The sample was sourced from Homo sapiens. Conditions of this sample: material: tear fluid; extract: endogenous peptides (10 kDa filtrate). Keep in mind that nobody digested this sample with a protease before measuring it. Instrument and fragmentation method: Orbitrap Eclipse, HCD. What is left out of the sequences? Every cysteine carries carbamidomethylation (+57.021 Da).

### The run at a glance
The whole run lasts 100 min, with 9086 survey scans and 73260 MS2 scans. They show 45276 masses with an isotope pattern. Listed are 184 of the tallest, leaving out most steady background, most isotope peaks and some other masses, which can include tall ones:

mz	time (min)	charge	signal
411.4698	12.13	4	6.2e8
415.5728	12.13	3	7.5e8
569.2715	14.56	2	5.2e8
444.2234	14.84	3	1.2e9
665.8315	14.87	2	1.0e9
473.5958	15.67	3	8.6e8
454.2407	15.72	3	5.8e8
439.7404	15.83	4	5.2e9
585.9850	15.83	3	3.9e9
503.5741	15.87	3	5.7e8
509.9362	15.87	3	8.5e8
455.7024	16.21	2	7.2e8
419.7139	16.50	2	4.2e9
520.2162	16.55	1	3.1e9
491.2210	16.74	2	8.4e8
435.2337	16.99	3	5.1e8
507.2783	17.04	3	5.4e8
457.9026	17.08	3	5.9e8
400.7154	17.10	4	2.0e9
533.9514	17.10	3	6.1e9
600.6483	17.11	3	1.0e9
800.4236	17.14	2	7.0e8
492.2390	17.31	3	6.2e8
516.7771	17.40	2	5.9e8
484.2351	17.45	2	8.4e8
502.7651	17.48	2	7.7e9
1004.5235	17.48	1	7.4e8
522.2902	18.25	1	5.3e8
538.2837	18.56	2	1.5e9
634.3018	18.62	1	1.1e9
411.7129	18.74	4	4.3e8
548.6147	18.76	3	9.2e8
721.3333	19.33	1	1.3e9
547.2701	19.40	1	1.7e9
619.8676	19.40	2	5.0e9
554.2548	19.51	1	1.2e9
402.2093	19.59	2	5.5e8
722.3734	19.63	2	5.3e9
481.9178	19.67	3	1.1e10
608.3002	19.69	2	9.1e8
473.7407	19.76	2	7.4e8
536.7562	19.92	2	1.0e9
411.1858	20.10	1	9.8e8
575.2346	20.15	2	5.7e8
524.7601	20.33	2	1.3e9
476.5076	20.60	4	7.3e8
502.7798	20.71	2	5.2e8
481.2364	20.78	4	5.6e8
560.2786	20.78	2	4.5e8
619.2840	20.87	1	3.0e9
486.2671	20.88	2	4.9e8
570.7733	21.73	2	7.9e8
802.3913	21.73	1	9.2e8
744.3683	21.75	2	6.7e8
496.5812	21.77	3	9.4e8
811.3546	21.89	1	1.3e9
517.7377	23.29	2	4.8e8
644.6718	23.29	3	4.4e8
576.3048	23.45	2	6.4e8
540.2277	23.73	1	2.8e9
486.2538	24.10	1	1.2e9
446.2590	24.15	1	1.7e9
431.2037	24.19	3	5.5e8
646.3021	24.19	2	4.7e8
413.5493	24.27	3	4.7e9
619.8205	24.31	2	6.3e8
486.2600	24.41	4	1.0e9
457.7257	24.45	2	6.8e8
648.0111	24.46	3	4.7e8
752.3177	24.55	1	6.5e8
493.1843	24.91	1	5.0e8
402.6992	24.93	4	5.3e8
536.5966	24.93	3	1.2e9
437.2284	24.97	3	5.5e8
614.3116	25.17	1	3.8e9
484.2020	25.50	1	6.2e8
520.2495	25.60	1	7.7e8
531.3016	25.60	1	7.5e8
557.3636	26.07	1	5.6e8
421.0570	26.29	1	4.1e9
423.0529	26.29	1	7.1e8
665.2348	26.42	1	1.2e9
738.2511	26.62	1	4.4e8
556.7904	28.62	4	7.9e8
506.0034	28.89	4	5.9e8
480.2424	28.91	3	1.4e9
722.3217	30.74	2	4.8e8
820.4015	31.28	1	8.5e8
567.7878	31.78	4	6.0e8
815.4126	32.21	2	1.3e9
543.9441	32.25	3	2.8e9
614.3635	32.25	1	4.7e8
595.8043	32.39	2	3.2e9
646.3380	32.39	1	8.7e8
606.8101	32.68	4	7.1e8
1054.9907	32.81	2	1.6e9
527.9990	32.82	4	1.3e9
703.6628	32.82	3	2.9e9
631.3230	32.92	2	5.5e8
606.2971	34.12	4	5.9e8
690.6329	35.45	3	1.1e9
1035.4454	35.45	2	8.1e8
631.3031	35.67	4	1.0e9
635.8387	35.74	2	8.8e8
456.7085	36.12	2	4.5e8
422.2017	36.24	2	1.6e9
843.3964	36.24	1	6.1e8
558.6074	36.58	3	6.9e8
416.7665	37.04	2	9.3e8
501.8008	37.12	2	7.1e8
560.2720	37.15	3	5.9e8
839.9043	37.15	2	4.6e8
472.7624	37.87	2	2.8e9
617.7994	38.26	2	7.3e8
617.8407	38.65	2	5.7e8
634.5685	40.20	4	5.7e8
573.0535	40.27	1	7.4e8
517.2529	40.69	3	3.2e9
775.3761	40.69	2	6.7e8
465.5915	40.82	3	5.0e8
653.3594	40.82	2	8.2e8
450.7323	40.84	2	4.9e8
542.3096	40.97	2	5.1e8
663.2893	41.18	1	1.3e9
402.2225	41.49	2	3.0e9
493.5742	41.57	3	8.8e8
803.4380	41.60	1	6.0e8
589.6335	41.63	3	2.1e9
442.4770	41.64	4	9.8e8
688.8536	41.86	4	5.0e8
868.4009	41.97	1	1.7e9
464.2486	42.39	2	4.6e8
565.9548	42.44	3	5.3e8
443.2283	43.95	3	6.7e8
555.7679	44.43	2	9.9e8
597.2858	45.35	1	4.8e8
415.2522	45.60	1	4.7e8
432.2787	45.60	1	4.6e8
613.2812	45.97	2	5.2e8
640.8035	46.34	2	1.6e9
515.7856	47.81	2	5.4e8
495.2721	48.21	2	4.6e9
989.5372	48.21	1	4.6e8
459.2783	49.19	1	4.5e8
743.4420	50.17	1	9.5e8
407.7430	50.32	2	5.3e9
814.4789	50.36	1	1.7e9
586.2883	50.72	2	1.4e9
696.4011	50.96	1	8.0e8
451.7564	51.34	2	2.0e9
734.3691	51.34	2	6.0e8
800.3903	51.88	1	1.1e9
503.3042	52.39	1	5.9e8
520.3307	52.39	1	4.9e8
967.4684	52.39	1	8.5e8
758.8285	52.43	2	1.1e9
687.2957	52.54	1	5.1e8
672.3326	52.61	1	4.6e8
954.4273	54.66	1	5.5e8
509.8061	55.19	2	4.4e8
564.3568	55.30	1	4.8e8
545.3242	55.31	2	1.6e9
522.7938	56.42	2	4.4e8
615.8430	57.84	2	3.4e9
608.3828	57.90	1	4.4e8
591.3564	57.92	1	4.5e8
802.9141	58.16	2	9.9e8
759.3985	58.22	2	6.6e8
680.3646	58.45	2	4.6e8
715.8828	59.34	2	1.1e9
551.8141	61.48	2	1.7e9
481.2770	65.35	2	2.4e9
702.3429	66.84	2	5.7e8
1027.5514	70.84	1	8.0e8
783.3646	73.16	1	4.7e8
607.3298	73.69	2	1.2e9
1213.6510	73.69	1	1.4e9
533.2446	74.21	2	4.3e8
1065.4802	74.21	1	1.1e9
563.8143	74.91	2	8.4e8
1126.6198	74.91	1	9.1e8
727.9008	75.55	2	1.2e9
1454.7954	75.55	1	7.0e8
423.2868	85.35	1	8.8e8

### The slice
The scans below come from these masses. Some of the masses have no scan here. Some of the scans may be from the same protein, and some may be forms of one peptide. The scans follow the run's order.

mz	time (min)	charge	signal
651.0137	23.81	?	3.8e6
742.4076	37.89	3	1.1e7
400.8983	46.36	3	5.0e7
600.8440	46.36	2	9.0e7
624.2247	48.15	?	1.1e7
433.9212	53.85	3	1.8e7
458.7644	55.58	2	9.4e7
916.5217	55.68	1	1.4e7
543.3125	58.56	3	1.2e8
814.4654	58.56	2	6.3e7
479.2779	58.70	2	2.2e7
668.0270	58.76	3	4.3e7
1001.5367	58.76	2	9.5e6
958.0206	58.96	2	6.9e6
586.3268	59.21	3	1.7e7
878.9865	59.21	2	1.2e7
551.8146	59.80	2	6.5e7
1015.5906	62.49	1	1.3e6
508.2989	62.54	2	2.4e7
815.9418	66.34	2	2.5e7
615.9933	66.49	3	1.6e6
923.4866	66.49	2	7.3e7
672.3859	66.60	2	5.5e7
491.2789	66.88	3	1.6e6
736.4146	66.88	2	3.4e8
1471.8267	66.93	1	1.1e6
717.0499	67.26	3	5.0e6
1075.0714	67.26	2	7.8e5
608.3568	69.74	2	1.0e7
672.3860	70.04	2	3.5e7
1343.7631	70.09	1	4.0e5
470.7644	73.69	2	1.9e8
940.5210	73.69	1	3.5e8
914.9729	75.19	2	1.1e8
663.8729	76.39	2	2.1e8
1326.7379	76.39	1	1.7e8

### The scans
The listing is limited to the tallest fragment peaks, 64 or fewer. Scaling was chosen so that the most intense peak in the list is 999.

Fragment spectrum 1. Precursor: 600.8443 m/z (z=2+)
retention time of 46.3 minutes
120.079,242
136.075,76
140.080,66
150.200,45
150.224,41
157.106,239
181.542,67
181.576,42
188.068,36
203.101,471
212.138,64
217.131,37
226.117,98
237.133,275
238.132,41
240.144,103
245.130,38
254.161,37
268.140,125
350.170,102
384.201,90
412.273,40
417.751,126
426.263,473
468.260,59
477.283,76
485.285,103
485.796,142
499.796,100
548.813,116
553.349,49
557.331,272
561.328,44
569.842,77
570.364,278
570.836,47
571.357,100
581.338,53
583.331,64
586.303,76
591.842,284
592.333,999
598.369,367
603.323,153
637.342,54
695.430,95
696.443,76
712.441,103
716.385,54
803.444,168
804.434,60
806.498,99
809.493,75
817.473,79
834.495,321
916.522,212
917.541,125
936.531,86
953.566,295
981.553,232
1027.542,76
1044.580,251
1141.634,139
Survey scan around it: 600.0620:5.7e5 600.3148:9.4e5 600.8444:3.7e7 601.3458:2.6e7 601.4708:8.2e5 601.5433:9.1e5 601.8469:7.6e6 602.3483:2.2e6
Ions assigned: 120.08 -> F immonium; 203.10 -> y(2); 217.13 -> int(FP-CO); 245.13 -> int(FP); 254.16 -> int(PR); 268.14 -> b(2)-NH3; 350.17 -> y(3); 417.75 -> b(7)-NH3 2+; 426.26 -> b(7) 2+; 468.26 -> b(4)-NH3; 485.29 -> b(4); 499.80 -> b(8) 2+; 581.34 -> b(5)-NH3; 586.30 -> y(5)-NH3; 591.84 -> p-H2O 2+; 592.33 -> p-NH3 2+; 598.37 -> b(5); 603.32 -> y(5); 803.44 -> y(7); 834.50 -> b(7)-NH3; 916.52 -> y(8); 981.55 -> b(8)-NH3; 1027.54 -> y(9)-NH3; 1044.58 -> y(9)
Likeliest peptide: RQLSLPRFPS - very high, 99%

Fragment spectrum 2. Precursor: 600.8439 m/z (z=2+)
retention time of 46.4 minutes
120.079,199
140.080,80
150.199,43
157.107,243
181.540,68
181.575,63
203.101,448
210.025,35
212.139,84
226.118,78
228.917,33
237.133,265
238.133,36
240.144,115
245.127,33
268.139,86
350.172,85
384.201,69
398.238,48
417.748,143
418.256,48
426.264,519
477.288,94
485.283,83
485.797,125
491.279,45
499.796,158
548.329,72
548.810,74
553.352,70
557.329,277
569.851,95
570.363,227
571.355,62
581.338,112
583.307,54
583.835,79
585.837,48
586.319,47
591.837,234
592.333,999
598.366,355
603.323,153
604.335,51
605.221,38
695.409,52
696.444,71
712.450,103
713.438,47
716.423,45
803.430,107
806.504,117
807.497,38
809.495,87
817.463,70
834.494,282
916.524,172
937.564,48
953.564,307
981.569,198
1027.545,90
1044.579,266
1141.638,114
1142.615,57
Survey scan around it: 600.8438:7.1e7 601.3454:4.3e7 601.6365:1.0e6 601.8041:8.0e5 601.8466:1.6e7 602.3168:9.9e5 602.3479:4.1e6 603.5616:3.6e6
Same precursor as scan 1 and at about the same time. The peaks in common include scan 1's b(7) 2+, b(8) 2+, y(2), y(3), y(5), y(7), y(8) and y(9).
Ions assigned: 120.08 -> F immonium; 203.10 -> y(2); 245.13 -> int(FP); 268.14 -> b(2)-NH3; 350.17 -> y(3); 417.75 -> b(7)-NH3 2+; 426.26 -> b(7) 2+; 485.28 -> b(4); 491.28 -> b(8)-NH3 2+; 499.80 -> b(8) 2+; 548.33 -> b(9) 2+; 581.34 -> b(5)-NH3; 591.84 -> p-H2O 2+; 592.33 -> p-NH3 2+; 598.37 -> b(5); 603.32 -> y(5); 695.41 -> b(6); 803.43 -> y(7); 834.49 -> b(7)-NH3; 916.52 -> y(8); 981.57 -> b(8)-NH3; 1027.55 -> y(9)-NH3; 1044.58 -> y(9)
Likeliest peptide: RQLSLPRFPS - very high, 99%

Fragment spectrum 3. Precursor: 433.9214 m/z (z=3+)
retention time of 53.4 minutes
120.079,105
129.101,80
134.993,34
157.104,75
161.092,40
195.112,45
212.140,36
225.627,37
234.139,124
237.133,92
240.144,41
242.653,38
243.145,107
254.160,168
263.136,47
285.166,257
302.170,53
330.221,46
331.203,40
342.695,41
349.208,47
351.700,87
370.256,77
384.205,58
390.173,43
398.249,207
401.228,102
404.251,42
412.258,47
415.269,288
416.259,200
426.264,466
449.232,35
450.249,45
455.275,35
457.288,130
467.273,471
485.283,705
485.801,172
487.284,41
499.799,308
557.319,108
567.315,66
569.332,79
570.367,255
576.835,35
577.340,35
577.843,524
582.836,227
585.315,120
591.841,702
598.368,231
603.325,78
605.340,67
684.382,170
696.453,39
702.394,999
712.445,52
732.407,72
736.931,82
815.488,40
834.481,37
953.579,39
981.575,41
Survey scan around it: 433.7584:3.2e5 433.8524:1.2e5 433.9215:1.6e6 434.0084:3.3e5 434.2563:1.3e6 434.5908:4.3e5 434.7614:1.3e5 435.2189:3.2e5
Compared with scan 1, this peptide measures about 99.07 Da heavier. Recurring here: scan 1's b(4), b(5), b(7) 2+ and b(8) 2+. Moved by the same mass: scan 1's y(2) to 302.17 (y(3) here), y(5) to 702.39 (y(6) here).
Ions assigned: 120.08 -> F immonium; 234.14 -> b(4)-H2O 2+; 243.15 -> b(4) 2+; 254.16 -> int(PR); 285.17 -> b(2); 302.17 -> y(3); 342.70 -> y(6)-H2O 2+; 351.70 -> y(6) 2+; 370.26 -> a(3); 398.25 -> b(3); 401.23 -> int(PRF); 426.26 -> b(7) 2+; 457.29 -> a(4); 467.27 -> b(4)-H2O; 485.28 -> b(4); 499.80 -> b(8) 2+; 582.84 -> b(10)-H2O 2+; 585.32 -> int(PRFPS); 591.84 -> b(10) 2+; 598.37 -> b(5); 605.34 -> y(5); 684.38 -> y(6)-H2O; 702.39 -> y(6)
Likeliest peptide: RQLSLPRFPSV - very high, 99%

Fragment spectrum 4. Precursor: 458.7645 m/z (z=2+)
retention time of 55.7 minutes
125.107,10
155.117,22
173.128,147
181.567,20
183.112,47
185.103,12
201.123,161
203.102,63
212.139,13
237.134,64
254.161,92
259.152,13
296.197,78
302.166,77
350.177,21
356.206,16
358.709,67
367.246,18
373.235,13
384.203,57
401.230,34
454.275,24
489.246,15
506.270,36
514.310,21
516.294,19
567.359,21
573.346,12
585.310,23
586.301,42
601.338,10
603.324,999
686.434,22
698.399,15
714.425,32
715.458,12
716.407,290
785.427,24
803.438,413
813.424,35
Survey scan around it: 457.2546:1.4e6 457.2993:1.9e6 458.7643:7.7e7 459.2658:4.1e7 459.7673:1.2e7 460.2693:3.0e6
Relative to scan 2, this peptide measures about 284.16 Da lighter. Shared peaks include scan 2's y(2), y(5) and y(7). Moved by the same mass: that scan's b(4) to 201.12 (b(2) here).
Ions assigned: 173.13 -> a(2); 183.11 -> b(2)-H2O; 201.12 -> b(2); 203.10 -> y(2); 254.16 -> int(PR); 296.20 -> b(3)-H2O; 302.17 -> y(5) 2+; 358.71 -> y(6) 2+; 367.25 -> int(LPR); 401.23 -> int(PRF); 454.28 -> int(SLPR); 489.25 -> y(4)-NH3; 506.27 -> y(4); 514.31 -> int(LPRF); 567.36 -> b(5); 585.31 -> y(5)-H2O; 586.30 -> y(5)-NH3; 603.32 -> y(5); 686.43 -> a(6); 698.40 -> y(6)-H2O; 714.43 -> b(6); 716.41 -> y(6); 785.43 -> y(7)-H2O; 803.44 -> y(7)
Likeliest peptide: LSLPRFPS - very high, 99%

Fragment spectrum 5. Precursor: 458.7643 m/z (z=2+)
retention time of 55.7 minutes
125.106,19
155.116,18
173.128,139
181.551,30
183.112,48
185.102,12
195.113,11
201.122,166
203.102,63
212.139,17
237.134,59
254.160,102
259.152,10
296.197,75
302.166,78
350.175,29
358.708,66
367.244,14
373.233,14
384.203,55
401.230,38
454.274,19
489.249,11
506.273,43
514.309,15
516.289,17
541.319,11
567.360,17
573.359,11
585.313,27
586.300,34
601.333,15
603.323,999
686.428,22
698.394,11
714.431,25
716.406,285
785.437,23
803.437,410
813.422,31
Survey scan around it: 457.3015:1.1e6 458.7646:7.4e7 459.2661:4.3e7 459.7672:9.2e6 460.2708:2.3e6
Same precursor as scan 4 and at about the same time. The peaks in common include that scan's b(6), y(2), y(4), y(5), y(5) 2+, y(6), y(6) 2+ and y(7).
Ions assigned: 173.13 -> a(2); 183.11 -> b(2)-H2O; 201.12 -> b(2); 203.10 -> y(2); 254.16 -> int(PR); 296.20 -> b(3)-H2O; 302.17 -> y(5) 2+; 350.18 -> y(3); 358.71 -> y(6) 2+; 367.24 -> int(LPR); 401.23 -> int(PRF); 454.27 -> int(SLPR); 489.25 -> y(4)-NH3; 506.27 -> y(4); 514.31 -> int(LPRF); 567.36 -> b(5); 585.31 -> y(5)-H2O; 586.30 -> y(5)-NH3; 603.32 -> y(5); 686.43 -> a(6); 698.39 -> y(6)-H2O; 714.43 -> b(6); 716.41 -> y(6); 785.44 -> y(7)-H2O; 803.44 -> y(7)
Likeliest peptide: LSLPRFPS - very high, 99%

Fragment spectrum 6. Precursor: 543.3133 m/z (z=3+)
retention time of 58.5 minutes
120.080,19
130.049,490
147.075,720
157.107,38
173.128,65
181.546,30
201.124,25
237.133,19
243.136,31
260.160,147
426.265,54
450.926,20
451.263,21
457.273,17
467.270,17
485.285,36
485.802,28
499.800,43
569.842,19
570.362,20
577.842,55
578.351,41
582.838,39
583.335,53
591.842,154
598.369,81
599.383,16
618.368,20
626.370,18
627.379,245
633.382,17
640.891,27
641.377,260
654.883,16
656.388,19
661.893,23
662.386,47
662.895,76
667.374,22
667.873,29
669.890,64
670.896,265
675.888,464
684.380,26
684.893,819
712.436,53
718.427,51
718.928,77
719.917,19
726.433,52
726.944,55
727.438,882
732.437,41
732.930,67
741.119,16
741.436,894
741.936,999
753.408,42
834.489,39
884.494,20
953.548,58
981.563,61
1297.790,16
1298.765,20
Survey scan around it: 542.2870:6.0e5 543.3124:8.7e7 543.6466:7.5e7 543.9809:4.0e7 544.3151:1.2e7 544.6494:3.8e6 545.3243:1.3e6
Compared with scan 3, the neutral mass is about 328.18 Da heavier. Recurring here: that scan's b(4), b(5), b(7) 2+, b(8) 2+ and b(10) 2+.
Ions assigned: 120.08 -> F immonium; 130.05 -> y(1)-NH3; 147.08 -> y(1); 173.13 -> int(LS-CO); 201.12 -> int(LS); 243.14 -> y(2)-NH3; 260.16 -> y(2); 426.27 -> b(7) 2+; 485.29 -> b(4); 499.80 -> b(8) 2+; 582.84 -> b(10)-H2O 2+; 583.34 -> b(10)-H2O 2+ isotope; 591.84 -> b(10) 2+; 598.37 -> b(5); 641.38 -> b(11) 2+; 675.89 -> b(12)-H2O 2+; 684.38 -> int(PRFPSV); 684.89 -> b(12) 2+; 741.44 -> b(13) 2+; 741.94 -> b(13) 2+ isotope; 834.49 -> b(7)-NH3; 981.56 -> b(8)-NH3
Likeliest peptide: RQLSLPRFPSVSLQ - very high, 99%

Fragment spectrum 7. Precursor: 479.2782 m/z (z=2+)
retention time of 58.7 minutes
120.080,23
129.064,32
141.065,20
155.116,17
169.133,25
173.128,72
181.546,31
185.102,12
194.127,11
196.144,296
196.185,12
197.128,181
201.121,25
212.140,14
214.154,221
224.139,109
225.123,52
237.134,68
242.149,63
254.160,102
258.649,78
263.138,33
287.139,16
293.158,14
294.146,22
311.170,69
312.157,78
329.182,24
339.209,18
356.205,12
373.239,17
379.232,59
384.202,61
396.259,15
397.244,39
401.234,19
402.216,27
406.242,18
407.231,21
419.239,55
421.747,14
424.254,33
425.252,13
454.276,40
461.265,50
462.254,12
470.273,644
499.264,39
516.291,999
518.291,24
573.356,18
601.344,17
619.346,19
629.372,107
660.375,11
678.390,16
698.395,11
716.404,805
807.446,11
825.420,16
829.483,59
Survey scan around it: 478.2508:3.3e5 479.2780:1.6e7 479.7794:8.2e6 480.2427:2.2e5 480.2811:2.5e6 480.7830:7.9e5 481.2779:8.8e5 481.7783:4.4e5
Ions assigned: 120.08 -> F immonium; 173.13 -> int(LS-CO); 201.12 -> int(LS); 214.15 -> a(2); 224.14 -> b(2)-H2O; 225.12 -> b(2)-NH3; 242.15 -> b(2); 254.16 -> int(PR); 258.65 -> y(4) 2+; 263.14 -> y(2); 311.17 -> b(3)-H2O; 312.16 -> b(3)-NH3; 329.18 -> b(3); 339.21 -> b(6)-H2O 2+; 402.22 -> y(3)-NH3; 406.24 -> y(7)-H2O 2+; 419.24 -> y(3); 421.75 -> b(7) 2+; 424.25 -> b(4)-H2O; 454.28 -> int(SLPR); 470.27 -> p-H2O 2+; 499.26 -> y(4)-NH3; 516.29 -> y(4); 629.37 -> y(5); 678.39 -> b(6)-NH3; 698.40 -> y(6)-H2O; 716.40 -> y(6); 829.48 -> y(7)
Likeliest peptide: QLSLPRFP - very high, 99%

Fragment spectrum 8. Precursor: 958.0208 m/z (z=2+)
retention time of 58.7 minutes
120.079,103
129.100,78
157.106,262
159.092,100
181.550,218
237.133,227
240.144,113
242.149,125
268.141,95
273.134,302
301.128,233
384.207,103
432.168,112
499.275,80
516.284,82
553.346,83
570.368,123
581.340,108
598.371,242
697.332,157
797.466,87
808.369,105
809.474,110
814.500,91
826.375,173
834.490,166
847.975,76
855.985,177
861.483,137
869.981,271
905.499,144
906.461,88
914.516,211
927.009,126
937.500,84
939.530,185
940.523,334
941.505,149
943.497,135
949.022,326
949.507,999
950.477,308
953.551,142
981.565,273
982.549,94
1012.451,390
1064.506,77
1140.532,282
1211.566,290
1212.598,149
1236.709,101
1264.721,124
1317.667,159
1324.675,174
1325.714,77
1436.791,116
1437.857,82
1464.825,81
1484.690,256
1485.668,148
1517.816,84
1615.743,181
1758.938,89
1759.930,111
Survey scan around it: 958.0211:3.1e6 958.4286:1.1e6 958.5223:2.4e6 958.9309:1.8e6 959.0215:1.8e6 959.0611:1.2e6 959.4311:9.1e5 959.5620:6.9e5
Compared with scan 1, this peptide measures about 714.35 Da heavier. Recurring here: scan 1's b(5). Moved by the same mass: scan 1's y(3) to 1064.51 (y(10) here), y(5) to 1317.67 (y(12) here), y(7) to 1517.82 (y(14) here), y(9) to 1758.94 (y(16) here).
Ions assigned: 120.08 -> F immonium; 268.14 -> b(2)-NH3; 570.37 -> a(5); 581.34 -> b(5)-NH3; 598.37 -> b(5); 834.49 -> b(7)-NH3; 861.48 -> b(15)-NH3 2+; 869.98 -> b(15) 2+; 905.50 -> b(16) 2+; 949.02 -> p-H2O 2+; 949.51 -> p-NH3 2+; 981.57 -> b(8)-NH3; 1064.51 -> y(10); 1264.72 -> b(11)-NH3; 1317.67 -> y(12); 1464.83 -> b(13)-NH3; 1517.82 -> y(14); 1758.94 -> y(16); 1759.93 -> y(16) isotope
Likeliest peptide: RQLSLPRFPSVSLQEAS - high, 90%

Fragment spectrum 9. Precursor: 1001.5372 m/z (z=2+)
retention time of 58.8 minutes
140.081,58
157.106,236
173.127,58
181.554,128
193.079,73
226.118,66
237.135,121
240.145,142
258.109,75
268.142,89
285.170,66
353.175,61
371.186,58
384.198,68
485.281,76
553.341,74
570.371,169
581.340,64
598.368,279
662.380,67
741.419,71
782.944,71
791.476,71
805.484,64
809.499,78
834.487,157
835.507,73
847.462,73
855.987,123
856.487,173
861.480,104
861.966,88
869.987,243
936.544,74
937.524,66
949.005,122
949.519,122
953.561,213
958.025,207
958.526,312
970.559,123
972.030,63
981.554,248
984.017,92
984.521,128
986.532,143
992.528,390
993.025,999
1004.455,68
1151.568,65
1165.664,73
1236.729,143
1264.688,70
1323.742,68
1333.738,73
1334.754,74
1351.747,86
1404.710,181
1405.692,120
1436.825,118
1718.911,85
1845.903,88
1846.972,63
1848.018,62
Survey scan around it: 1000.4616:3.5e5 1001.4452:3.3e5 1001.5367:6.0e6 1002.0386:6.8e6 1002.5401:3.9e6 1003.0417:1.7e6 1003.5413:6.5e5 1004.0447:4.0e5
Compared with scan 8, the neutral mass is about 87.03 Da heavier. Recurring here: that scan's b(5) and b(15) 2+. Shifted by that mass, divided by the ion's charge: scan 8's b(16) 2+ to 949.01 (b(17) 2+ here), y(12) to 1404.71 (y(13) here).
Ions assigned: 193.08 -> y(2); 258.11 -> int(QE); 268.14 -> b(2)-NH3; 285.17 -> b(2); 485.28 -> b(4); 570.37 -> a(5); 581.34 -> b(5)-NH3; 598.37 -> b(5); 741.42 -> b(13) 2+; 834.49 -> b(7)-NH3; 861.48 -> b(15)-NH3 2+; 869.99 -> b(15) 2+; 949.01 -> b(17) 2+; 981.55 -> b(8)-NH3; 992.53 -> p-H2O 2+; 993.03 -> p-NH3 2+; 1151.57 -> y(11); 1165.66 -> b(10)-NH3; 1351.75 -> b(12)-NH3; 1404.71 -> y(13)
Likeliest peptide: RQLSLPRFPSVSLQEASS - high, 90%

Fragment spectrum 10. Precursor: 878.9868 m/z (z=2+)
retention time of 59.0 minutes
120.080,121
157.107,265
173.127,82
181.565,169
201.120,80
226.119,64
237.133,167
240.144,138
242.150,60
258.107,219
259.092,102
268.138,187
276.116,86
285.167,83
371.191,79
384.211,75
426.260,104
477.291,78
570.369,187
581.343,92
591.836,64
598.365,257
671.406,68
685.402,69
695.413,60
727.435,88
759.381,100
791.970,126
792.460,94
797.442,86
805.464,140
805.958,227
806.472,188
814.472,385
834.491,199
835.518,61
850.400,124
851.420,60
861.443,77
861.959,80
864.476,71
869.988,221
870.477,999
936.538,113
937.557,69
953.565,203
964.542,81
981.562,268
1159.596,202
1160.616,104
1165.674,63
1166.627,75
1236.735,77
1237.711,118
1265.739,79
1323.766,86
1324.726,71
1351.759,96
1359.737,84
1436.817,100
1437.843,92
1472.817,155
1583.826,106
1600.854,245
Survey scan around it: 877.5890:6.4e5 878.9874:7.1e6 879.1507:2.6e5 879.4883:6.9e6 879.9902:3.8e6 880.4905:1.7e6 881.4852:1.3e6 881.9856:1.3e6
Against scan 6, the neutral mass is about 129.04 Da heavier. Recurring here: that scan's b(5), b(7) 2+ and b(10) 2+. Shifted by that mass: that scan's y(1) to 276.12 (y(2) here).
Ions assigned: 120.08 -> F immonium; 173.13 -> int(LS-CO); 201.12 -> int(LS); 242.15 -> int(QL); 258.11 -> y(2)-H2O; 259.09 -> y(2)-NH3; 268.14 -> b(2)-NH3; 276.12 -> y(2); 285.17 -> b(2); 371.19 -> y(3)-H2O; 426.26 -> b(7) 2+; 570.37 -> a(5); 581.34 -> b(5)-NH3; 591.84 -> b(10) 2+; 598.37 -> b(5); 695.41 -> b(6); 759.38 -> y(7); 805.46 -> b(14) 2+; 834.49 -> b(7)-NH3; 869.99 -> p-H2O 2+; 870.48 -> p-NH3 2+; 981.56 -> b(8)-NH3; 1159.60 -> y(10); 1359.74 -> y(12); 1472.82 -> y(13); 1583.83 -> y(14)-NH3; 1600.85 -> y(14)
Likeliest peptide: RQLSLPRFPSVSLQE - very high, 99%

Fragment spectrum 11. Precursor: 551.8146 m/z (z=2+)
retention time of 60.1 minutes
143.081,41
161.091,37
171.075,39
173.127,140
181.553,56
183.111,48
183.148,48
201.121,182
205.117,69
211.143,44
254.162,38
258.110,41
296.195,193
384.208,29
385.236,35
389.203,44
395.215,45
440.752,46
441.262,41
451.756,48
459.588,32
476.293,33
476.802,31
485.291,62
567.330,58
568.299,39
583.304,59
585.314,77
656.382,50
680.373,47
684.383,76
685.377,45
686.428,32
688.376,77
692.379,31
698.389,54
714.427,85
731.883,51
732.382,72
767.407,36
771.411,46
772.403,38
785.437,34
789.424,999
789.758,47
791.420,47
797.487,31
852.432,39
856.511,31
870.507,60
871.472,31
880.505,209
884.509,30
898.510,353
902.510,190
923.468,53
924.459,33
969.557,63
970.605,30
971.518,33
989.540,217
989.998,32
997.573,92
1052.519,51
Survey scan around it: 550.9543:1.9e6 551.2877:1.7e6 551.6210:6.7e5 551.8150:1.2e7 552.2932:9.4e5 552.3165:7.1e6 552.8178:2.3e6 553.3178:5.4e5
Against scan 4, the neutral mass is about 186.10 Da heavier. Shared peaks include scan 4's b(2) and b(6). Shifted by that mass, divided by the ion's charge: that scan's y(2) to 389.20 (y(4) here), y(4) to 692.38 (y(6) here), y(5) to 789.42 (y(7) here), y(5) 2+ to 395.22 (y(7) 2+ here), y(6) to 902.51 (y(8) here).
Ions assigned: 173.13 -> a(2); 183.11 -> b(2)-H2O; 183.15 -> int(LP-CO); 201.12 -> b(2); 205.12 -> y(2); 211.14 -> int(LP); 254.16 -> int(PR); 296.20 -> b(3)-H2O; 389.20 -> y(4); 395.22 -> y(7) 2+; 440.75 -> b(8)-H2O 2+; 451.76 -> y(8) 2+; 585.31 -> int(PRFPS); 684.38 -> int(PRFPSV); 686.43 -> a(6); 692.38 -> y(6); 714.43 -> b(6); 771.41 -> y(7)-H2O; 772.40 -> y(7)-NH3; 789.42 -> y(7); 880.51 -> b(8)-H2O; 898.51 -> b(8); 902.51 -> y(8); 971.52 -> y(9)-H2O; 989.54 -> y(9); 997.57 -> b(9)
Likeliest peptide: LSLPRFPSVS - very high, 99%

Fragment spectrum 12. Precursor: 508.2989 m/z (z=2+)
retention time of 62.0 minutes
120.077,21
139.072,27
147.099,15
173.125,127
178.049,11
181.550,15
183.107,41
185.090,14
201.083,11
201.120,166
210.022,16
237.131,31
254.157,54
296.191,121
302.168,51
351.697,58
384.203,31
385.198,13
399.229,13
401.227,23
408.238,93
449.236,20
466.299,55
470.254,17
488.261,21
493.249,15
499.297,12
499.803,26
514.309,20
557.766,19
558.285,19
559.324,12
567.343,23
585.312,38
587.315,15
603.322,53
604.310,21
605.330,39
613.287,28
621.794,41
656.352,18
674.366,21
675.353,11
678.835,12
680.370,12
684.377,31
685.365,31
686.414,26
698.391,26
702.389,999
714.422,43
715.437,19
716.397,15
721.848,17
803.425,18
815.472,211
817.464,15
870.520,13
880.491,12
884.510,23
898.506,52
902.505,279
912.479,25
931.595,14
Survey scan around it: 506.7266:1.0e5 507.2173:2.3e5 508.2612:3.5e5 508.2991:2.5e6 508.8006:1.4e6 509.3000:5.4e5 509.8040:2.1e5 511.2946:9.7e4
Compared with scan 11, this peptide measures about 87.03 Da lighter. Shared peaks include scan 11's b(2), b(6) and b(8). Moved by the same mass, divided by the ion's charge: that scan's y(4) to 302.17 (y(3) here), y(7) to 702.39 (y(6) here), y(7) 2+ to 351.70 (y(6) 2+ here), y(8) to 815.47 (y(7) here), y(8) 2+ to 408.24 (y(7) 2+ here).
Ions assigned: 120.08 -> F immonium; 173.13 -> a(2); 185.09 -> int(PS); 201.12 -> b(2); 254.16 -> int(PR); 296.19 -> b(3)-H2O; 302.17 -> y(3); 351.70 -> y(6) 2+; 399.23 -> y(7)-H2O 2+; 401.23 -> int(PRF); 408.24 -> y(7) 2+; 449.24 -> y(4); 499.30 -> p-H2O 2+; 514.31 -> int(LPRF); 585.31 -> int(PRFPS); 605.33 -> y(5); 684.38 -> y(6)-H2O; 685.37 -> y(6)-NH3; 702.39 -> y(6); 714.42 -> b(6); 815.47 -> y(7); 880.49 -> b(8)-H2O; 898.51 -> b(8); 902.51 -> y(8)
Likeliest peptide: LSLPRFPSV - very high, 99%

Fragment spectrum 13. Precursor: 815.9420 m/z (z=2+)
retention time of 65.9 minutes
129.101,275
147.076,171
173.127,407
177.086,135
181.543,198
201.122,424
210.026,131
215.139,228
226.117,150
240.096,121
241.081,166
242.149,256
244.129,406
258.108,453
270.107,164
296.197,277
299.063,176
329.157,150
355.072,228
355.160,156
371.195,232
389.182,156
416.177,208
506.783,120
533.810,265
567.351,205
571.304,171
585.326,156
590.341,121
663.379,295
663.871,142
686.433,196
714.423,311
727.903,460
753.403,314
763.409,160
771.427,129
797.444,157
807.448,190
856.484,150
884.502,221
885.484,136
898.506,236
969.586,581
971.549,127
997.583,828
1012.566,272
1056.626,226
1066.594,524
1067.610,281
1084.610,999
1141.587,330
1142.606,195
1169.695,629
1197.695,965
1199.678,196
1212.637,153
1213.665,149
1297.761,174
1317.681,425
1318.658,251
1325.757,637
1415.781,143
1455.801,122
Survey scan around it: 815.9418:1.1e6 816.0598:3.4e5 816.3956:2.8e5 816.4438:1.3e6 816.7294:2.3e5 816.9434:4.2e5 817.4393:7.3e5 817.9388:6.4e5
Relative to scan 8, the neutral mass is about 284.16 Da lighter. The peaks in common include scan 8's y(12). Moved by the same mass, divided by the ion's charge: scan 8's b(15) 2+ to 727.90 (b(13) 2+ here), b(16) 2+ to 763.41 (b(14) 2+ here).
Ions assigned: 173.13 -> a(2); 177.09 -> y(2); 201.12 -> b(2); 240.10 -> int(QE-H2O); 242.15 -> int(LQ); 258.11 -> int(QE); 296.20 -> b(3)-H2O; 416.18 -> y(4)-H2O; 533.81 -> b(10)-H2O 2+; 567.35 -> b(5); 590.34 -> b(11)-H2O 2+; 663.38 -> b(12) 2+; 686.43 -> a(6); 714.42 -> b(6); 727.90 -> b(13) 2+; 763.41 -> b(14) 2+; 898.51 -> b(8); 969.59 -> a(9); 997.58 -> b(9); 1066.59 -> b(10)-H2O; 1084.61 -> b(10); 1169.70 -> a(11); 1197.70 -> b(11); 1297.76 -> a(12); 1317.68 -> y(12); 1325.76 -> b(12)
Likeliest peptide: LSLPRFPSVSLQEAS - very high, 99%

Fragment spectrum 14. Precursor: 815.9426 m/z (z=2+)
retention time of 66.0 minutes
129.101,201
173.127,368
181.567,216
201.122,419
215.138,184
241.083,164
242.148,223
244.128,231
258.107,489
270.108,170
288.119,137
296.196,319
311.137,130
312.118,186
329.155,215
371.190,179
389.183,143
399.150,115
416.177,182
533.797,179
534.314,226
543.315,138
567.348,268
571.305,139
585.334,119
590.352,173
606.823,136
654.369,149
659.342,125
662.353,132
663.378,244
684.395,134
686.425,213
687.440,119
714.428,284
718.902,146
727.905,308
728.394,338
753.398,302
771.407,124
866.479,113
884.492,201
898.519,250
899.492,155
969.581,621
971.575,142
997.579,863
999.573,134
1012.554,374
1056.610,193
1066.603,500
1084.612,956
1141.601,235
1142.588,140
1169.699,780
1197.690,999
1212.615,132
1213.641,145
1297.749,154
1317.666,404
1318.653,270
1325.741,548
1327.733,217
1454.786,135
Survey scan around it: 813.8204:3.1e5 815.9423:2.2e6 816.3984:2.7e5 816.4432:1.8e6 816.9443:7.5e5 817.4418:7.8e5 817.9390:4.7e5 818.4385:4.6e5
The same precursor as scan 13 and at about the same time. The peaks in common include scan 13's b(8), b(9), b(10), b(11), b(12), b(12) 2+, b(13) 2+ and y(12).
Ions assigned: 173.13 -> a(2); 201.12 -> b(2); 242.15 -> int(LQ); 258.11 -> int(QE); 288.12 -> y(3)-H2O; 296.20 -> b(3)-H2O; 371.19 -> int(LQE); 416.18 -> y(4)-H2O; 533.80 -> b(10)-H2O 2+; 567.35 -> b(5); 590.35 -> b(11)-H2O 2+; 654.37 -> b(12)-H2O 2+; 659.34 -> y(12) 2+; 663.38 -> b(12) 2+; 714.43 -> b(6); 718.90 -> b(13)-H2O 2+; 727.91 -> b(13) 2+; 898.52 -> b(8); 969.58 -> a(9); 997.58 -> b(9); 1056.61 -> a(10); 1066.60 -> b(10)-H2O; 1084.61 -> b(10); 1169.70 -> a(11); 1197.69 -> b(11); 1297.75 -> a(12); 1317.67 -> y(12); 1325.74 -> b(12); 1454.79 -> b(13)
Likeliest peptide: LSLPRFPSVSLQEAS - very high, 99%

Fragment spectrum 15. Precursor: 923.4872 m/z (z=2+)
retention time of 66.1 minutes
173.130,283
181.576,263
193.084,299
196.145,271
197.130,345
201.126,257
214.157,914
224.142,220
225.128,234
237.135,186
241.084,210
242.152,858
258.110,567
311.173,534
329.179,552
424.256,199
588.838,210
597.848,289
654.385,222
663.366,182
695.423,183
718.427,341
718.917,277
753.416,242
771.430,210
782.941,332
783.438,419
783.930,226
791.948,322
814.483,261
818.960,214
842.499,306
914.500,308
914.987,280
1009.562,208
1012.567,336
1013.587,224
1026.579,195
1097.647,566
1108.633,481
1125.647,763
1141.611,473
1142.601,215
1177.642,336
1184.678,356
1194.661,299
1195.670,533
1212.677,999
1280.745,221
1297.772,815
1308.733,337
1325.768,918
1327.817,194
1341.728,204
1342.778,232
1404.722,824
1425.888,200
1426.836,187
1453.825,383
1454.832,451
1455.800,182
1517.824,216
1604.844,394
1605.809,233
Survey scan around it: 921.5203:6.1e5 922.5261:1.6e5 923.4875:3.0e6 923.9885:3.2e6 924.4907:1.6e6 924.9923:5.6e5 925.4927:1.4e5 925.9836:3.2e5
Compared with scan 9, the neutral mass is about 156.10 Da lighter. Shared peaks include scan 9's y(2) and y(13). Shifted by that mass, divided by the ion's charge: that scan's b(4) to 329.18 (b(3) here), b(15) 2+ to 791.95 (b(14) 2+ here).
Ions assigned: 173.13 -> int(LS-CO); 193.08 -> y(2); 201.13 -> int(LS); 214.16 -> a(2); 224.14 -> b(2)-H2O; 225.13 -> b(2)-NH3; 242.15 -> b(2); 258.11 -> int(QE); 311.17 -> b(3)-H2O; 329.18 -> b(3); 424.26 -> b(4)-H2O; 597.85 -> b(11)-H2O 2+; 654.39 -> b(12)-H2O 2+; 695.42 -> b(6); 782.94 -> b(14)-H2O 2+; 783.44 -> b(14)-NH3 2+; 791.95 -> b(14) 2+; 842.50 -> b(7); 914.50 -> p-H2O 2+; 914.99 -> p-NH3 2+; 1009.56 -> b(9)-NH3; 1026.58 -> b(9); 1108.63 -> b(10)-NH3; 1125.65 -> b(10); 1194.66 -> b(11)-H2O; 1195.67 -> b(11)-NH3; 1212.68 -> b(11); 1297.77 -> a(12); 1308.73 -> b(12)-NH3; 1325.77 -> b(12); 1404.72 -> y(13); 1453.83 -> b(13); 1454.83 -> b(13) isotope; 1517.82 -> y(14); 1604.84 -> y(15)
Likeliest peptide: QLSLPRFPSVSLQEASS - very high, 99%

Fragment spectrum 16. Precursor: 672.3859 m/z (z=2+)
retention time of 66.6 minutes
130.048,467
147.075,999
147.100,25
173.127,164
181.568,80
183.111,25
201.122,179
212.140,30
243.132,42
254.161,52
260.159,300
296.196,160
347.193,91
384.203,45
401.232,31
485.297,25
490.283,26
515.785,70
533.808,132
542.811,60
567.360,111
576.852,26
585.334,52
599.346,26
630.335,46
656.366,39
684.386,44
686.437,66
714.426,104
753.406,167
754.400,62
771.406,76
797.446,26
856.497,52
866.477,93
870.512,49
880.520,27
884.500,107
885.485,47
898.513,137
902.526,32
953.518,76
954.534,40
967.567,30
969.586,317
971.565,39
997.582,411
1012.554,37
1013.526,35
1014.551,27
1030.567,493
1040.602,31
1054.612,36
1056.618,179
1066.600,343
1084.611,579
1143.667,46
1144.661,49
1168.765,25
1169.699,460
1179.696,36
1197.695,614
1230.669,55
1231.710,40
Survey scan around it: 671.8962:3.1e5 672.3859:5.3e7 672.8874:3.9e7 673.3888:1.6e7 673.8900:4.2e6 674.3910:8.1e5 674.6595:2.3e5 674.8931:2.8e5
Against scan 11, the neutral mass is about 241.14 Da heavier. The peaks in common include that scan's b(2), b(6), b(8) and b(9). Moved by the same mass, divided by the ion's charge: scan 11's y(4) to 630.34 (y(6) here), y(7) to 1030.57 (y(9) here), y(7) 2+ to 515.79 (y(9) 2+ here), y(8) to 1143.67 (y(10) here), y(9) to 1230.67 (y(11) here).
Ions assigned: 130.05 -> y(1)-NH3; 147.08 -> y(1); 173.13 -> a(2); 183.11 -> b(2)-H2O; 201.12 -> b(2); 243.13 -> y(2)-NH3; 254.16 -> int(PR); 260.16 -> y(2); 296.20 -> b(3)-H2O; 347.19 -> y(3); 490.28 -> b(9)-H2O 2+; 515.79 -> y(9) 2+; 533.81 -> b(10)-H2O 2+; 542.81 -> b(10) 2+; 567.36 -> b(5); 599.35 -> b(11) 2+; 630.34 -> y(6); 686.44 -> a(6); 714.43 -> b(6); 870.51 -> a(8); 898.51 -> b(8); 969.59 -> a(9); 997.58 -> b(9); 1012.55 -> y(9)-H2O; 1013.53 -> y(9)-NH3; 1030.57 -> y(9); 1056.62 -> a(10); 1066.60 -> b(10)-H2O; 1084.61 -> b(10); 1143.67 -> y(10); 1144.66 -> y(10) isotope; 1169.70 -> a(11); 1179.70 -> b(11)-H2O; 1197.70 -> b(11); 1230.67 -> y(11)
Likeliest peptide: LSLPRFPSVSLQ - very high, 99%

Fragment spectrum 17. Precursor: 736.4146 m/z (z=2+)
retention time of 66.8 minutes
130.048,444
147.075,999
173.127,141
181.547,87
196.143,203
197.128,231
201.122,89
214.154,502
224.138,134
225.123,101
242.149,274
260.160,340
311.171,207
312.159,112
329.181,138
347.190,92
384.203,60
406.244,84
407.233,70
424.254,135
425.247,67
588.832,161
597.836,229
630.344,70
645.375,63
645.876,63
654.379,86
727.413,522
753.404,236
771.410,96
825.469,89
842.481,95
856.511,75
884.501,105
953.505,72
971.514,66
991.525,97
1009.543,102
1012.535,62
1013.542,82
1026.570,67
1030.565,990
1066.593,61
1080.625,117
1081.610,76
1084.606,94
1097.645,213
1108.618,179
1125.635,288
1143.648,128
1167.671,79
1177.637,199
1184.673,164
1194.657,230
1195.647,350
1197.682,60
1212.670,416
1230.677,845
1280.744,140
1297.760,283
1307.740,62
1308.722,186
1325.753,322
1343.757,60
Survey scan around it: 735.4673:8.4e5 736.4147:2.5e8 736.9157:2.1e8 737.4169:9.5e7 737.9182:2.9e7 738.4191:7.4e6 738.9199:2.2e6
Compared with scan 16, the neutral mass is about 128.06 Da heavier. Shared peaks include that scan's y(1), y(2), y(3), y(6), y(9), y(10) and y(11). Moved by the same mass: scan 16's b(2) to 329.18 (b(3) here), b(6) to 842.48 (b(7) here), b(8) to 1026.57 (b(9) here), b(9) to 1125.64 (b(10) here), b(10) to 1212.67 (b(11) here).
Ions assigned: 130.05 -> y(1)-NH3; 147.08 -> y(1); 173.13 -> int(LS-CO); 201.12 -> int(LS); 214.15 -> a(2); 224.14 -> b(2)-H2O; 225.12 -> b(2)-NH3; 242.15 -> b(2); 260.16 -> y(2); 311.17 -> b(3)-H2O; 329.18 -> b(3); 347.19 -> y(3); 424.25 -> b(4)-H2O; 597.84 -> b(11)-H2O 2+; 630.34 -> y(6); 654.38 -> b(12)-H2O 2+; 727.41 -> p-H2O 2+; 842.48 -> b(7); 1009.54 -> b(9)-NH3; 1013.54 -> y(9)-NH3; 1026.57 -> b(9); 1030.57 -> y(9); 1097.65 -> a(10); 1108.62 -> b(10)-NH3; 1125.64 -> b(10); 1143.65 -> y(10); 1184.67 -> a(11); 1194.66 -> b(11)-H2O; 1195.65 -> b(11)-NH3; 1212.67 -> b(11); 1230.68 -> y(11); 1297.76 -> a(12); 1307.74 -> b(12)-H2O; 1308.72 -> b(12)-NH3; 1325.75 -> b(12); 1343.76 -> y(12)
Likeliest peptide: QLSLPRFPSVSLQ - very high, 99%

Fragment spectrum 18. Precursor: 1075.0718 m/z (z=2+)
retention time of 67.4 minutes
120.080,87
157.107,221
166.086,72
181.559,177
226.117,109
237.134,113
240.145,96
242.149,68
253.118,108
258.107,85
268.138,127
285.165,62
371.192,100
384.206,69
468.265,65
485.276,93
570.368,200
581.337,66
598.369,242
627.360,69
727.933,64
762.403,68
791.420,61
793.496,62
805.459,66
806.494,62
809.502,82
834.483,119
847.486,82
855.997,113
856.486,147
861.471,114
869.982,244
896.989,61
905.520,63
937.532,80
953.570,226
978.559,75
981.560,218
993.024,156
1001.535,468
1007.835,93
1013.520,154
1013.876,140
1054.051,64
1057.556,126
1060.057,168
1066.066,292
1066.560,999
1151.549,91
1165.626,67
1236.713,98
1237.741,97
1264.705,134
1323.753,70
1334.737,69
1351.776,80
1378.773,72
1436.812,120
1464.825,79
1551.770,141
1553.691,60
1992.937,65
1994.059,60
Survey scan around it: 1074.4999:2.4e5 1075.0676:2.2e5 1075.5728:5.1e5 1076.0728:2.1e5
Relative to scan 9, the neutral mass is about 147.07 Da heavier. Shared peaks include that scan's b(2), b(4), b(5) and b(15) 2+. Moved by the same mass: scan 9's y(13) to 1551.77 (y(14) here).
Ions assigned: 120.08 -> F immonium; 166.09 -> y(1); 242.15 -> int(QL); 253.12 -> y(2); 258.11 -> int(QE); 268.14 -> b(2)-NH3; 285.17 -> b(2); 371.19 -> int(LQE); 485.28 -> b(4); 570.37 -> a(5); 581.34 -> b(5)-NH3; 598.37 -> b(5); 805.46 -> b(14) 2+; 834.48 -> b(7)-NH3; 861.47 -> b(15)-NH3 2+; 869.98 -> b(15) 2+; 896.99 -> b(16)-NH3 2+; 981.56 -> b(8)-NH3; 1066.07 -> p-H2O 2+; 1066.56 -> p-NH3 2+; 1151.55 -> y(11); 1165.63 -> b(10)-NH3; 1264.71 -> b(11)-NH3; 1464.83 -> b(13)-NH3; 1551.77 -> y(14)
Likeliest peptide: RQLSLPRFPSVSLQEASSF - very high, 99%

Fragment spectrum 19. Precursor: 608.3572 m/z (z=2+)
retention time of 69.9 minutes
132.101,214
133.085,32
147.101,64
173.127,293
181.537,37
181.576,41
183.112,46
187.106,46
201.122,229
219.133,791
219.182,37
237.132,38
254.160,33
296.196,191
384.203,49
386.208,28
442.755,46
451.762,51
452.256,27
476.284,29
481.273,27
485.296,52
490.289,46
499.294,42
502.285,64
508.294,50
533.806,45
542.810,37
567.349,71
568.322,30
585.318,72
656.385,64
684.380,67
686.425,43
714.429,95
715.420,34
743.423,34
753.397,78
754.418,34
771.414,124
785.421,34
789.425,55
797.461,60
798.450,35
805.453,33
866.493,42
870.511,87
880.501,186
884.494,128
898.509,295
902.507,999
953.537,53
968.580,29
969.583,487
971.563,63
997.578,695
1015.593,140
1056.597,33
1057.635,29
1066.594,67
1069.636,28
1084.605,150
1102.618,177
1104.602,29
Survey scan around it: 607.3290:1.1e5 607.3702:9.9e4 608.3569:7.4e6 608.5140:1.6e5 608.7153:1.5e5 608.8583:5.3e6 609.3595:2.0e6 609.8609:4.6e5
Compared with scan 11, this peptide measures about 113.09 Da heavier. Recurring here: that scan's b(2), b(6), b(8) and b(9). Moved by the same mass, divided by the ion's charge: that scan's y(4) to 502.29 (y(5) here), y(6) to 805.45 (y(7) here), y(7) to 902.51 (y(8) here), y(7) 2+ to 451.76 (y(8) 2+ here), y(8) to 1015.59 (y(9) here).
Ions assigned: 132.10 -> y(1); 173.13 -> a(2); 183.11 -> b(2)-H2O; 187.11 -> int(SV); 201.12 -> b(2); 219.13 -> y(2); 254.16 -> int(PR); 296.20 -> b(3)-H2O; 442.76 -> y(8)-H2O 2+; 451.76 -> y(8) 2+; 490.29 -> b(9)-H2O 2+; 499.29 -> b(9) 2+; 502.29 -> y(5); 508.29 -> y(9) 2+; 533.81 -> b(10)-H2O 2+; 542.81 -> b(10) 2+; 684.38 -> int(PRFPSV); 714.43 -> b(6); 805.45 -> y(7); 870.51 -> a(8); 880.50 -> b(8)-H2O; 884.49 -> y(8)-H2O; 898.51 -> b(8); 902.51 -> y(8); 969.58 -> a(9); 997.58 -> b(9); 1015.59 -> y(9); 1066.59 -> b(10)-H2O; 1084.61 -> b(10); 1102.62 -> y(10)
Likeliest peptide: LSLPRFPSVSL - very high, 99%

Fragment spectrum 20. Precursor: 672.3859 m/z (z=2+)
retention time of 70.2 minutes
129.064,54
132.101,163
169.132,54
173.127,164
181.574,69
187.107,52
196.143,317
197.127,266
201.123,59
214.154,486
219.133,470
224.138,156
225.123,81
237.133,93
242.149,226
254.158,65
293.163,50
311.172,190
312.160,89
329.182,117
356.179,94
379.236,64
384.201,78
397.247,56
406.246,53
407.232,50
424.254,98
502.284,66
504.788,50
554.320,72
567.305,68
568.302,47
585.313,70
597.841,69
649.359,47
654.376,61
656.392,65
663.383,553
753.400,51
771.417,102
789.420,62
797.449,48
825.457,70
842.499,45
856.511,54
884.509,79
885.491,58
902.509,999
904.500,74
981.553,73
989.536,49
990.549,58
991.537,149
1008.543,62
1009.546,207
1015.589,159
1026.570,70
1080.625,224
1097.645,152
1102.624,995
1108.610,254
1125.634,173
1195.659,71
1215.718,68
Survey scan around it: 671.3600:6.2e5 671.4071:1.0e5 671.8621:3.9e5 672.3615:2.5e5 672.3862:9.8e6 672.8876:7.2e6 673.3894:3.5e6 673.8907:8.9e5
Compared with scan 17, the neutral mass is about 128.06 Da lighter. Shared peaks include scan 17's b(2), b(3), b(7), b(9) and b(10). Shifted by that mass: scan 17's y(2) to 132.10 (y(1) here), y(3) to 219.13 (y(2) here), y(6) to 502.28 (y(5) here), y(9) to 902.51 (y(8) here), y(10) to 1015.59 (y(9) here).
Ions assigned: 132.10 -> y(1); 187.11 -> int(SV); 201.12 -> y(2)-H2O; 214.15 -> a(2); 219.13 -> y(2); 224.14 -> b(2)-H2O; 225.12 -> b(2)-NH3; 242.15 -> b(2); 254.16 -> int(PR); 311.17 -> b(3)-H2O; 312.16 -> b(3)-NH3; 329.18 -> b(3); 424.25 -> b(4)-H2O; 502.28 -> y(5); 504.79 -> b(9)-H2O 2+; 554.32 -> b(10)-H2O 2+; 585.31 -> int(PRFPS); 597.84 -> b(11)-H2O 2+; 649.36 -> y(6); 663.38 -> p-H2O 2+; 825.46 -> b(7)-NH3; 842.50 -> b(7); 884.51 -> y(8)-H2O; 885.49 -> y(8)-NH3; 902.51 -> y(8); 1008.54 -> b(9)-H2O; 1009.55 -> b(9)-NH3; 1015.59 -> y(9); 1026.57 -> b(9); 1097.65 -> a(10); 1102.62 -> y(10); 1108.61 -> b(10)-NH3; 1125.63 -> b(10); 1195.66 -> b(11)-NH3; 1215.72 -> y(11)
Likeliest peptide: QLSLPRFPSVSL - very high, 99%

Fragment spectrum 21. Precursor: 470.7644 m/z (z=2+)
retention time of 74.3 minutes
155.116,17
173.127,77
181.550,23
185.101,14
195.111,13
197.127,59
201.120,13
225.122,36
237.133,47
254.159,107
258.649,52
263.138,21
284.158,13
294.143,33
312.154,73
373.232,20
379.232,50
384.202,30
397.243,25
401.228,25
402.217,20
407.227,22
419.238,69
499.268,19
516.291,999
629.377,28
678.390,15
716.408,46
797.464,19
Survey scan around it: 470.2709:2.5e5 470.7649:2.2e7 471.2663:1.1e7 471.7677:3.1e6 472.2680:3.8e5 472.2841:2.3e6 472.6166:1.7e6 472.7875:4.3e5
Compared with scan 7, the neutral mass is about 17.03 Da lighter. Recurring here: scan 7's y(2), y(3), y(4), y(4) 2+, y(5) and y(6). Shifted by that mass: scan 7's b(2) to 225.12, b(3) to 312.15.
Ions assigned: 197.13 -> a(2); 225.12 -> b(2); 254.16 -> int(PR); 258.65 -> y(4) 2+; 263.14 -> y(2); 284.16 -> a(3); 294.14 -> b(3)-H2O; 312.15 -> b(3); 401.23 -> y(3)-H2O; 407.23 -> b(4)-H2O; 419.24 -> y(3); 499.27 -> y(4)-NH3; 516.29 -> y(4); 629.38 -> y(5); 678.39 -> b(6); 716.41 -> y(6)
Likeliest peptide: (pyro)-QLSLPRFP - very high, 99%

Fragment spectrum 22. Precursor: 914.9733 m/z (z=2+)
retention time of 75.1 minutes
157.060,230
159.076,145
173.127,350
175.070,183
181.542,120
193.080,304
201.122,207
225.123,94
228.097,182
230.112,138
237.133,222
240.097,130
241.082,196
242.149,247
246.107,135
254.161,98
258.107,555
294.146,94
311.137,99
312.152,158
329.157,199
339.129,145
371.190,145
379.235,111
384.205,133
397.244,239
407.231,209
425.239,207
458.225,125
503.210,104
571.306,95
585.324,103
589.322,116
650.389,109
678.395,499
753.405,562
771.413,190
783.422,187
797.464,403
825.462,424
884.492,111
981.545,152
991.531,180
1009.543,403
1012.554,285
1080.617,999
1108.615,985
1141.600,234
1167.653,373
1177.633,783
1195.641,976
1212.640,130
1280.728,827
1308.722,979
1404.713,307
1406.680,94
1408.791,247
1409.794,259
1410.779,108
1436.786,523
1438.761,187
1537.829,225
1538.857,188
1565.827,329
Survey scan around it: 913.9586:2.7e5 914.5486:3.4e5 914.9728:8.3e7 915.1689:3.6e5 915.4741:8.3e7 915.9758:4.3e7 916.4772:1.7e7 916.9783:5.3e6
Relative to scan 15, the neutral mass is about 17.03 Da lighter. Recurring here: that scan's y(2) and y(13). Moved by the same mass: scan 15's b(2) to 225.12, b(3) to 312.15, b(6) to 678.40, b(7) to 825.46, b(9) to 1009.54.
Ions assigned: 159.08 -> int(AS); 173.13 -> int(LS-CO); 175.07 -> y(2)-H2O; 193.08 -> y(2); 201.12 -> int(LS); 225.12 -> b(2); 230.11 -> int(QE-CO); 240.10 -> int(QE-H2O); 242.15 -> int(LQ); 246.11 -> y(3)-H2O; 254.16 -> int(PR); 258.11 -> int(QE); 294.15 -> b(3)-H2O; 312.15 -> b(3); 371.19 -> int(LQE); 397.24 -> a(4); 407.23 -> b(4)-H2O; 425.24 -> b(4); 458.23 -> int(SLQE); 503.21 -> y(5)-H2O; 589.32 -> b(11)-H2O 2+; 678.40 -> b(6); 783.42 -> b(14) 2+; 797.46 -> a(7); 825.46 -> b(7); 981.55 -> a(9); 991.53 -> b(9)-H2O; 1009.54 -> b(9); 1080.62 -> a(10); 1108.62 -> b(10); 1167.65 -> a(11); 1177.63 -> b(11)-H2O; 1195.64 -> b(11); 1280.73 -> a(12); 1308.72 -> b(12); 1404.71 -> y(13); 1408.79 -> a(13); 1409.79 -> a(13) isotope; 1436.79 -> b(13); 1537.83 -> a(14); 1565.83 -> b(14)
Likeliest peptide: (pyro)-QLSLPRFPSVSLQEASS - very high, 99%

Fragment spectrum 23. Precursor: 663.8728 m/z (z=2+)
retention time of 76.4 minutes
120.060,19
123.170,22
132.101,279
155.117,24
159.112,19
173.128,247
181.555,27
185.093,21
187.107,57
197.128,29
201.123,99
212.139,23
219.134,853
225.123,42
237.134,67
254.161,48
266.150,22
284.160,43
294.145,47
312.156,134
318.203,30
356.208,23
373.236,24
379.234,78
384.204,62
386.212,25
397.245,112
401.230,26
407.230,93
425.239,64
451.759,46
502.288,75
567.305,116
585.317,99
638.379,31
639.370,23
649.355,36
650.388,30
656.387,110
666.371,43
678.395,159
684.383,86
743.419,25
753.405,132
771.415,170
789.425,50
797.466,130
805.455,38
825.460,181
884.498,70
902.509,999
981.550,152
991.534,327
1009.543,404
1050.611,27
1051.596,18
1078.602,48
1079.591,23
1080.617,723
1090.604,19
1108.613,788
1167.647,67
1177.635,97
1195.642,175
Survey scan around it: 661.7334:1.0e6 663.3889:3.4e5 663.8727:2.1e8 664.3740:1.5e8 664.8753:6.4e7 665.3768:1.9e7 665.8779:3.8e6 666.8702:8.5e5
Relative to scan 20, the neutral mass is about 17.03 Da lighter. Recurring here: scan 20's y(1), y(2), y(5), y(6) and y(8). Shifted by that mass: scan 20's b(2) to 225.12, b(3) to 312.16, b(7) to 825.46, b(9) to 1009.54, b(10) to 1108.61.
Ions assigned: 132.10 -> y(1); 159.11 -> int(SV-CO); 185.09 -> int(PS); 187.11 -> int(SV); 197.13 -> a(2); 201.12 -> y(2)-H2O; 219.13 -> y(2); 225.12 -> b(2); 254.16 -> int(PR); 284.16 -> a(3); 294.15 -> b(3)-H2O; 312.16 -> b(3); 318.20 -> y(3); 397.25 -> a(4); 401.23 -> int(PRF); 407.23 -> b(4)-H2O; 425.24 -> b(4); 451.76 -> y(8) 2+; 502.29 -> y(5); 585.32 -> int(PRFPS); 649.36 -> y(6); 678.40 -> b(6); 684.38 -> int(PRFPSV); 797.47 -> a(7); 805.46 -> y(7); 825.46 -> b(7); 884.50 -> y(8)-H2O; 902.51 -> y(8); 981.55 -> a(9); 991.53 -> b(9)-H2O; 1009.54 -> b(9); 1080.62 -> a(10); 1090.60 -> b(10)-H2O; 1108.61 -> b(10); 1167.65 -> a(11); 1177.64 -> b(11)-H2O; 1195.64 -> b(11)
Likeliest peptide: (pyro)-QLSLPRFPSVSL - very high, 99%

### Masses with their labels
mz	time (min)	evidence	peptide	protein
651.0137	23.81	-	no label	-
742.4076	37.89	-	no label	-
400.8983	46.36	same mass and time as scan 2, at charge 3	RQLSLPRFPS	PRR4
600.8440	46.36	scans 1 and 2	RQLSLPRFPS	PRR4
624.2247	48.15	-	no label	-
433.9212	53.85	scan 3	RQLSLPRFPSV	PRR4
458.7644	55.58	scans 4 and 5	LSLPRFPS	PRR4
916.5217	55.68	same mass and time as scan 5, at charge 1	LSLPRFPS	PRR4
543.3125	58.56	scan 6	RQLSLPRFPSVSLQ	PRR4
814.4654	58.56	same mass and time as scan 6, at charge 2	RQLSLPRFPSVSLQ	PRR4
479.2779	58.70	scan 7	QLSLPRFP	PRR4
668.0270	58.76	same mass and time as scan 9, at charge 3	RQLSLPRFPSVSLQEASS	PRR4
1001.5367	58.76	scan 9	RQLSLPRFPSVSLQEASS	PRR4
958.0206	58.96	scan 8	RQLSLPRFPSVSLQEAS	PRR4
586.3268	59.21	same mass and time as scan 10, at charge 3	RQLSLPRFPSVSLQE	PRR4
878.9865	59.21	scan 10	RQLSLPRFPSVSLQE	PRR4
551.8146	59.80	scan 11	LSLPRFPSVS	PRR4
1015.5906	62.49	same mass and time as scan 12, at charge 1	LSLPRFPSV	PRR4
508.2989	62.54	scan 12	LSLPRFPSV	PRR4
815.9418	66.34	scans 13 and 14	LSLPRFPSVSLQEAS	PRR4
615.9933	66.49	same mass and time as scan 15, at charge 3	QLSLPRFPSVSLQEASS	PRR4
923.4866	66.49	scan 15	QLSLPRFPSVSLQEASS	PRR4
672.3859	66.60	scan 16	LSLPRFPSVSLQ	PRR4
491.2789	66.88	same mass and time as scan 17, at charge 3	QLSLPRFPSVSLQ	PRR4
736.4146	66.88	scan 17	QLSLPRFPSVSLQ	PRR4
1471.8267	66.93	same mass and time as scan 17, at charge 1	QLSLPRFPSVSLQ	PRR4
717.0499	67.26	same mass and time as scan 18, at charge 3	RQLSLPRFPSVSLQEASSF	PRR4
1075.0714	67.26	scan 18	RQLSLPRFPSVSLQEASSF	PRR4
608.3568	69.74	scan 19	LSLPRFPSVSL	PRR4
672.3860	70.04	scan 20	QLSLPRFPSVSL	PRR4
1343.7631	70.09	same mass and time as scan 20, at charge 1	QLSLPRFPSVSL	PRR4
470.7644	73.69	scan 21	(pyro)-QLSLPRFP	PRR4
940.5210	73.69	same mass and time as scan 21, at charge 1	(pyro)-QLSLPRFP	PRR4
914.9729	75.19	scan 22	(pyro)-QLSLPRFPSVSLQEASS	PRR4
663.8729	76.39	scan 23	(pyro)-QLSLPRFPSVSL	PRR4
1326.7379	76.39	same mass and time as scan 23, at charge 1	(pyro)-QLSLPRFPSVSL	PRR4

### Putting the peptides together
- Scans 1, 2, 3, 4, 5, 6, 7, 8, 9, 10, 11, 12, 13, 14, 15, 16, 17, 18, 19, 20, 21, 22 and 23: 17 peptides of Proline-rich protein 4 (PRR4, Q16378). These scans cover residues 100-118 of its 134 residues.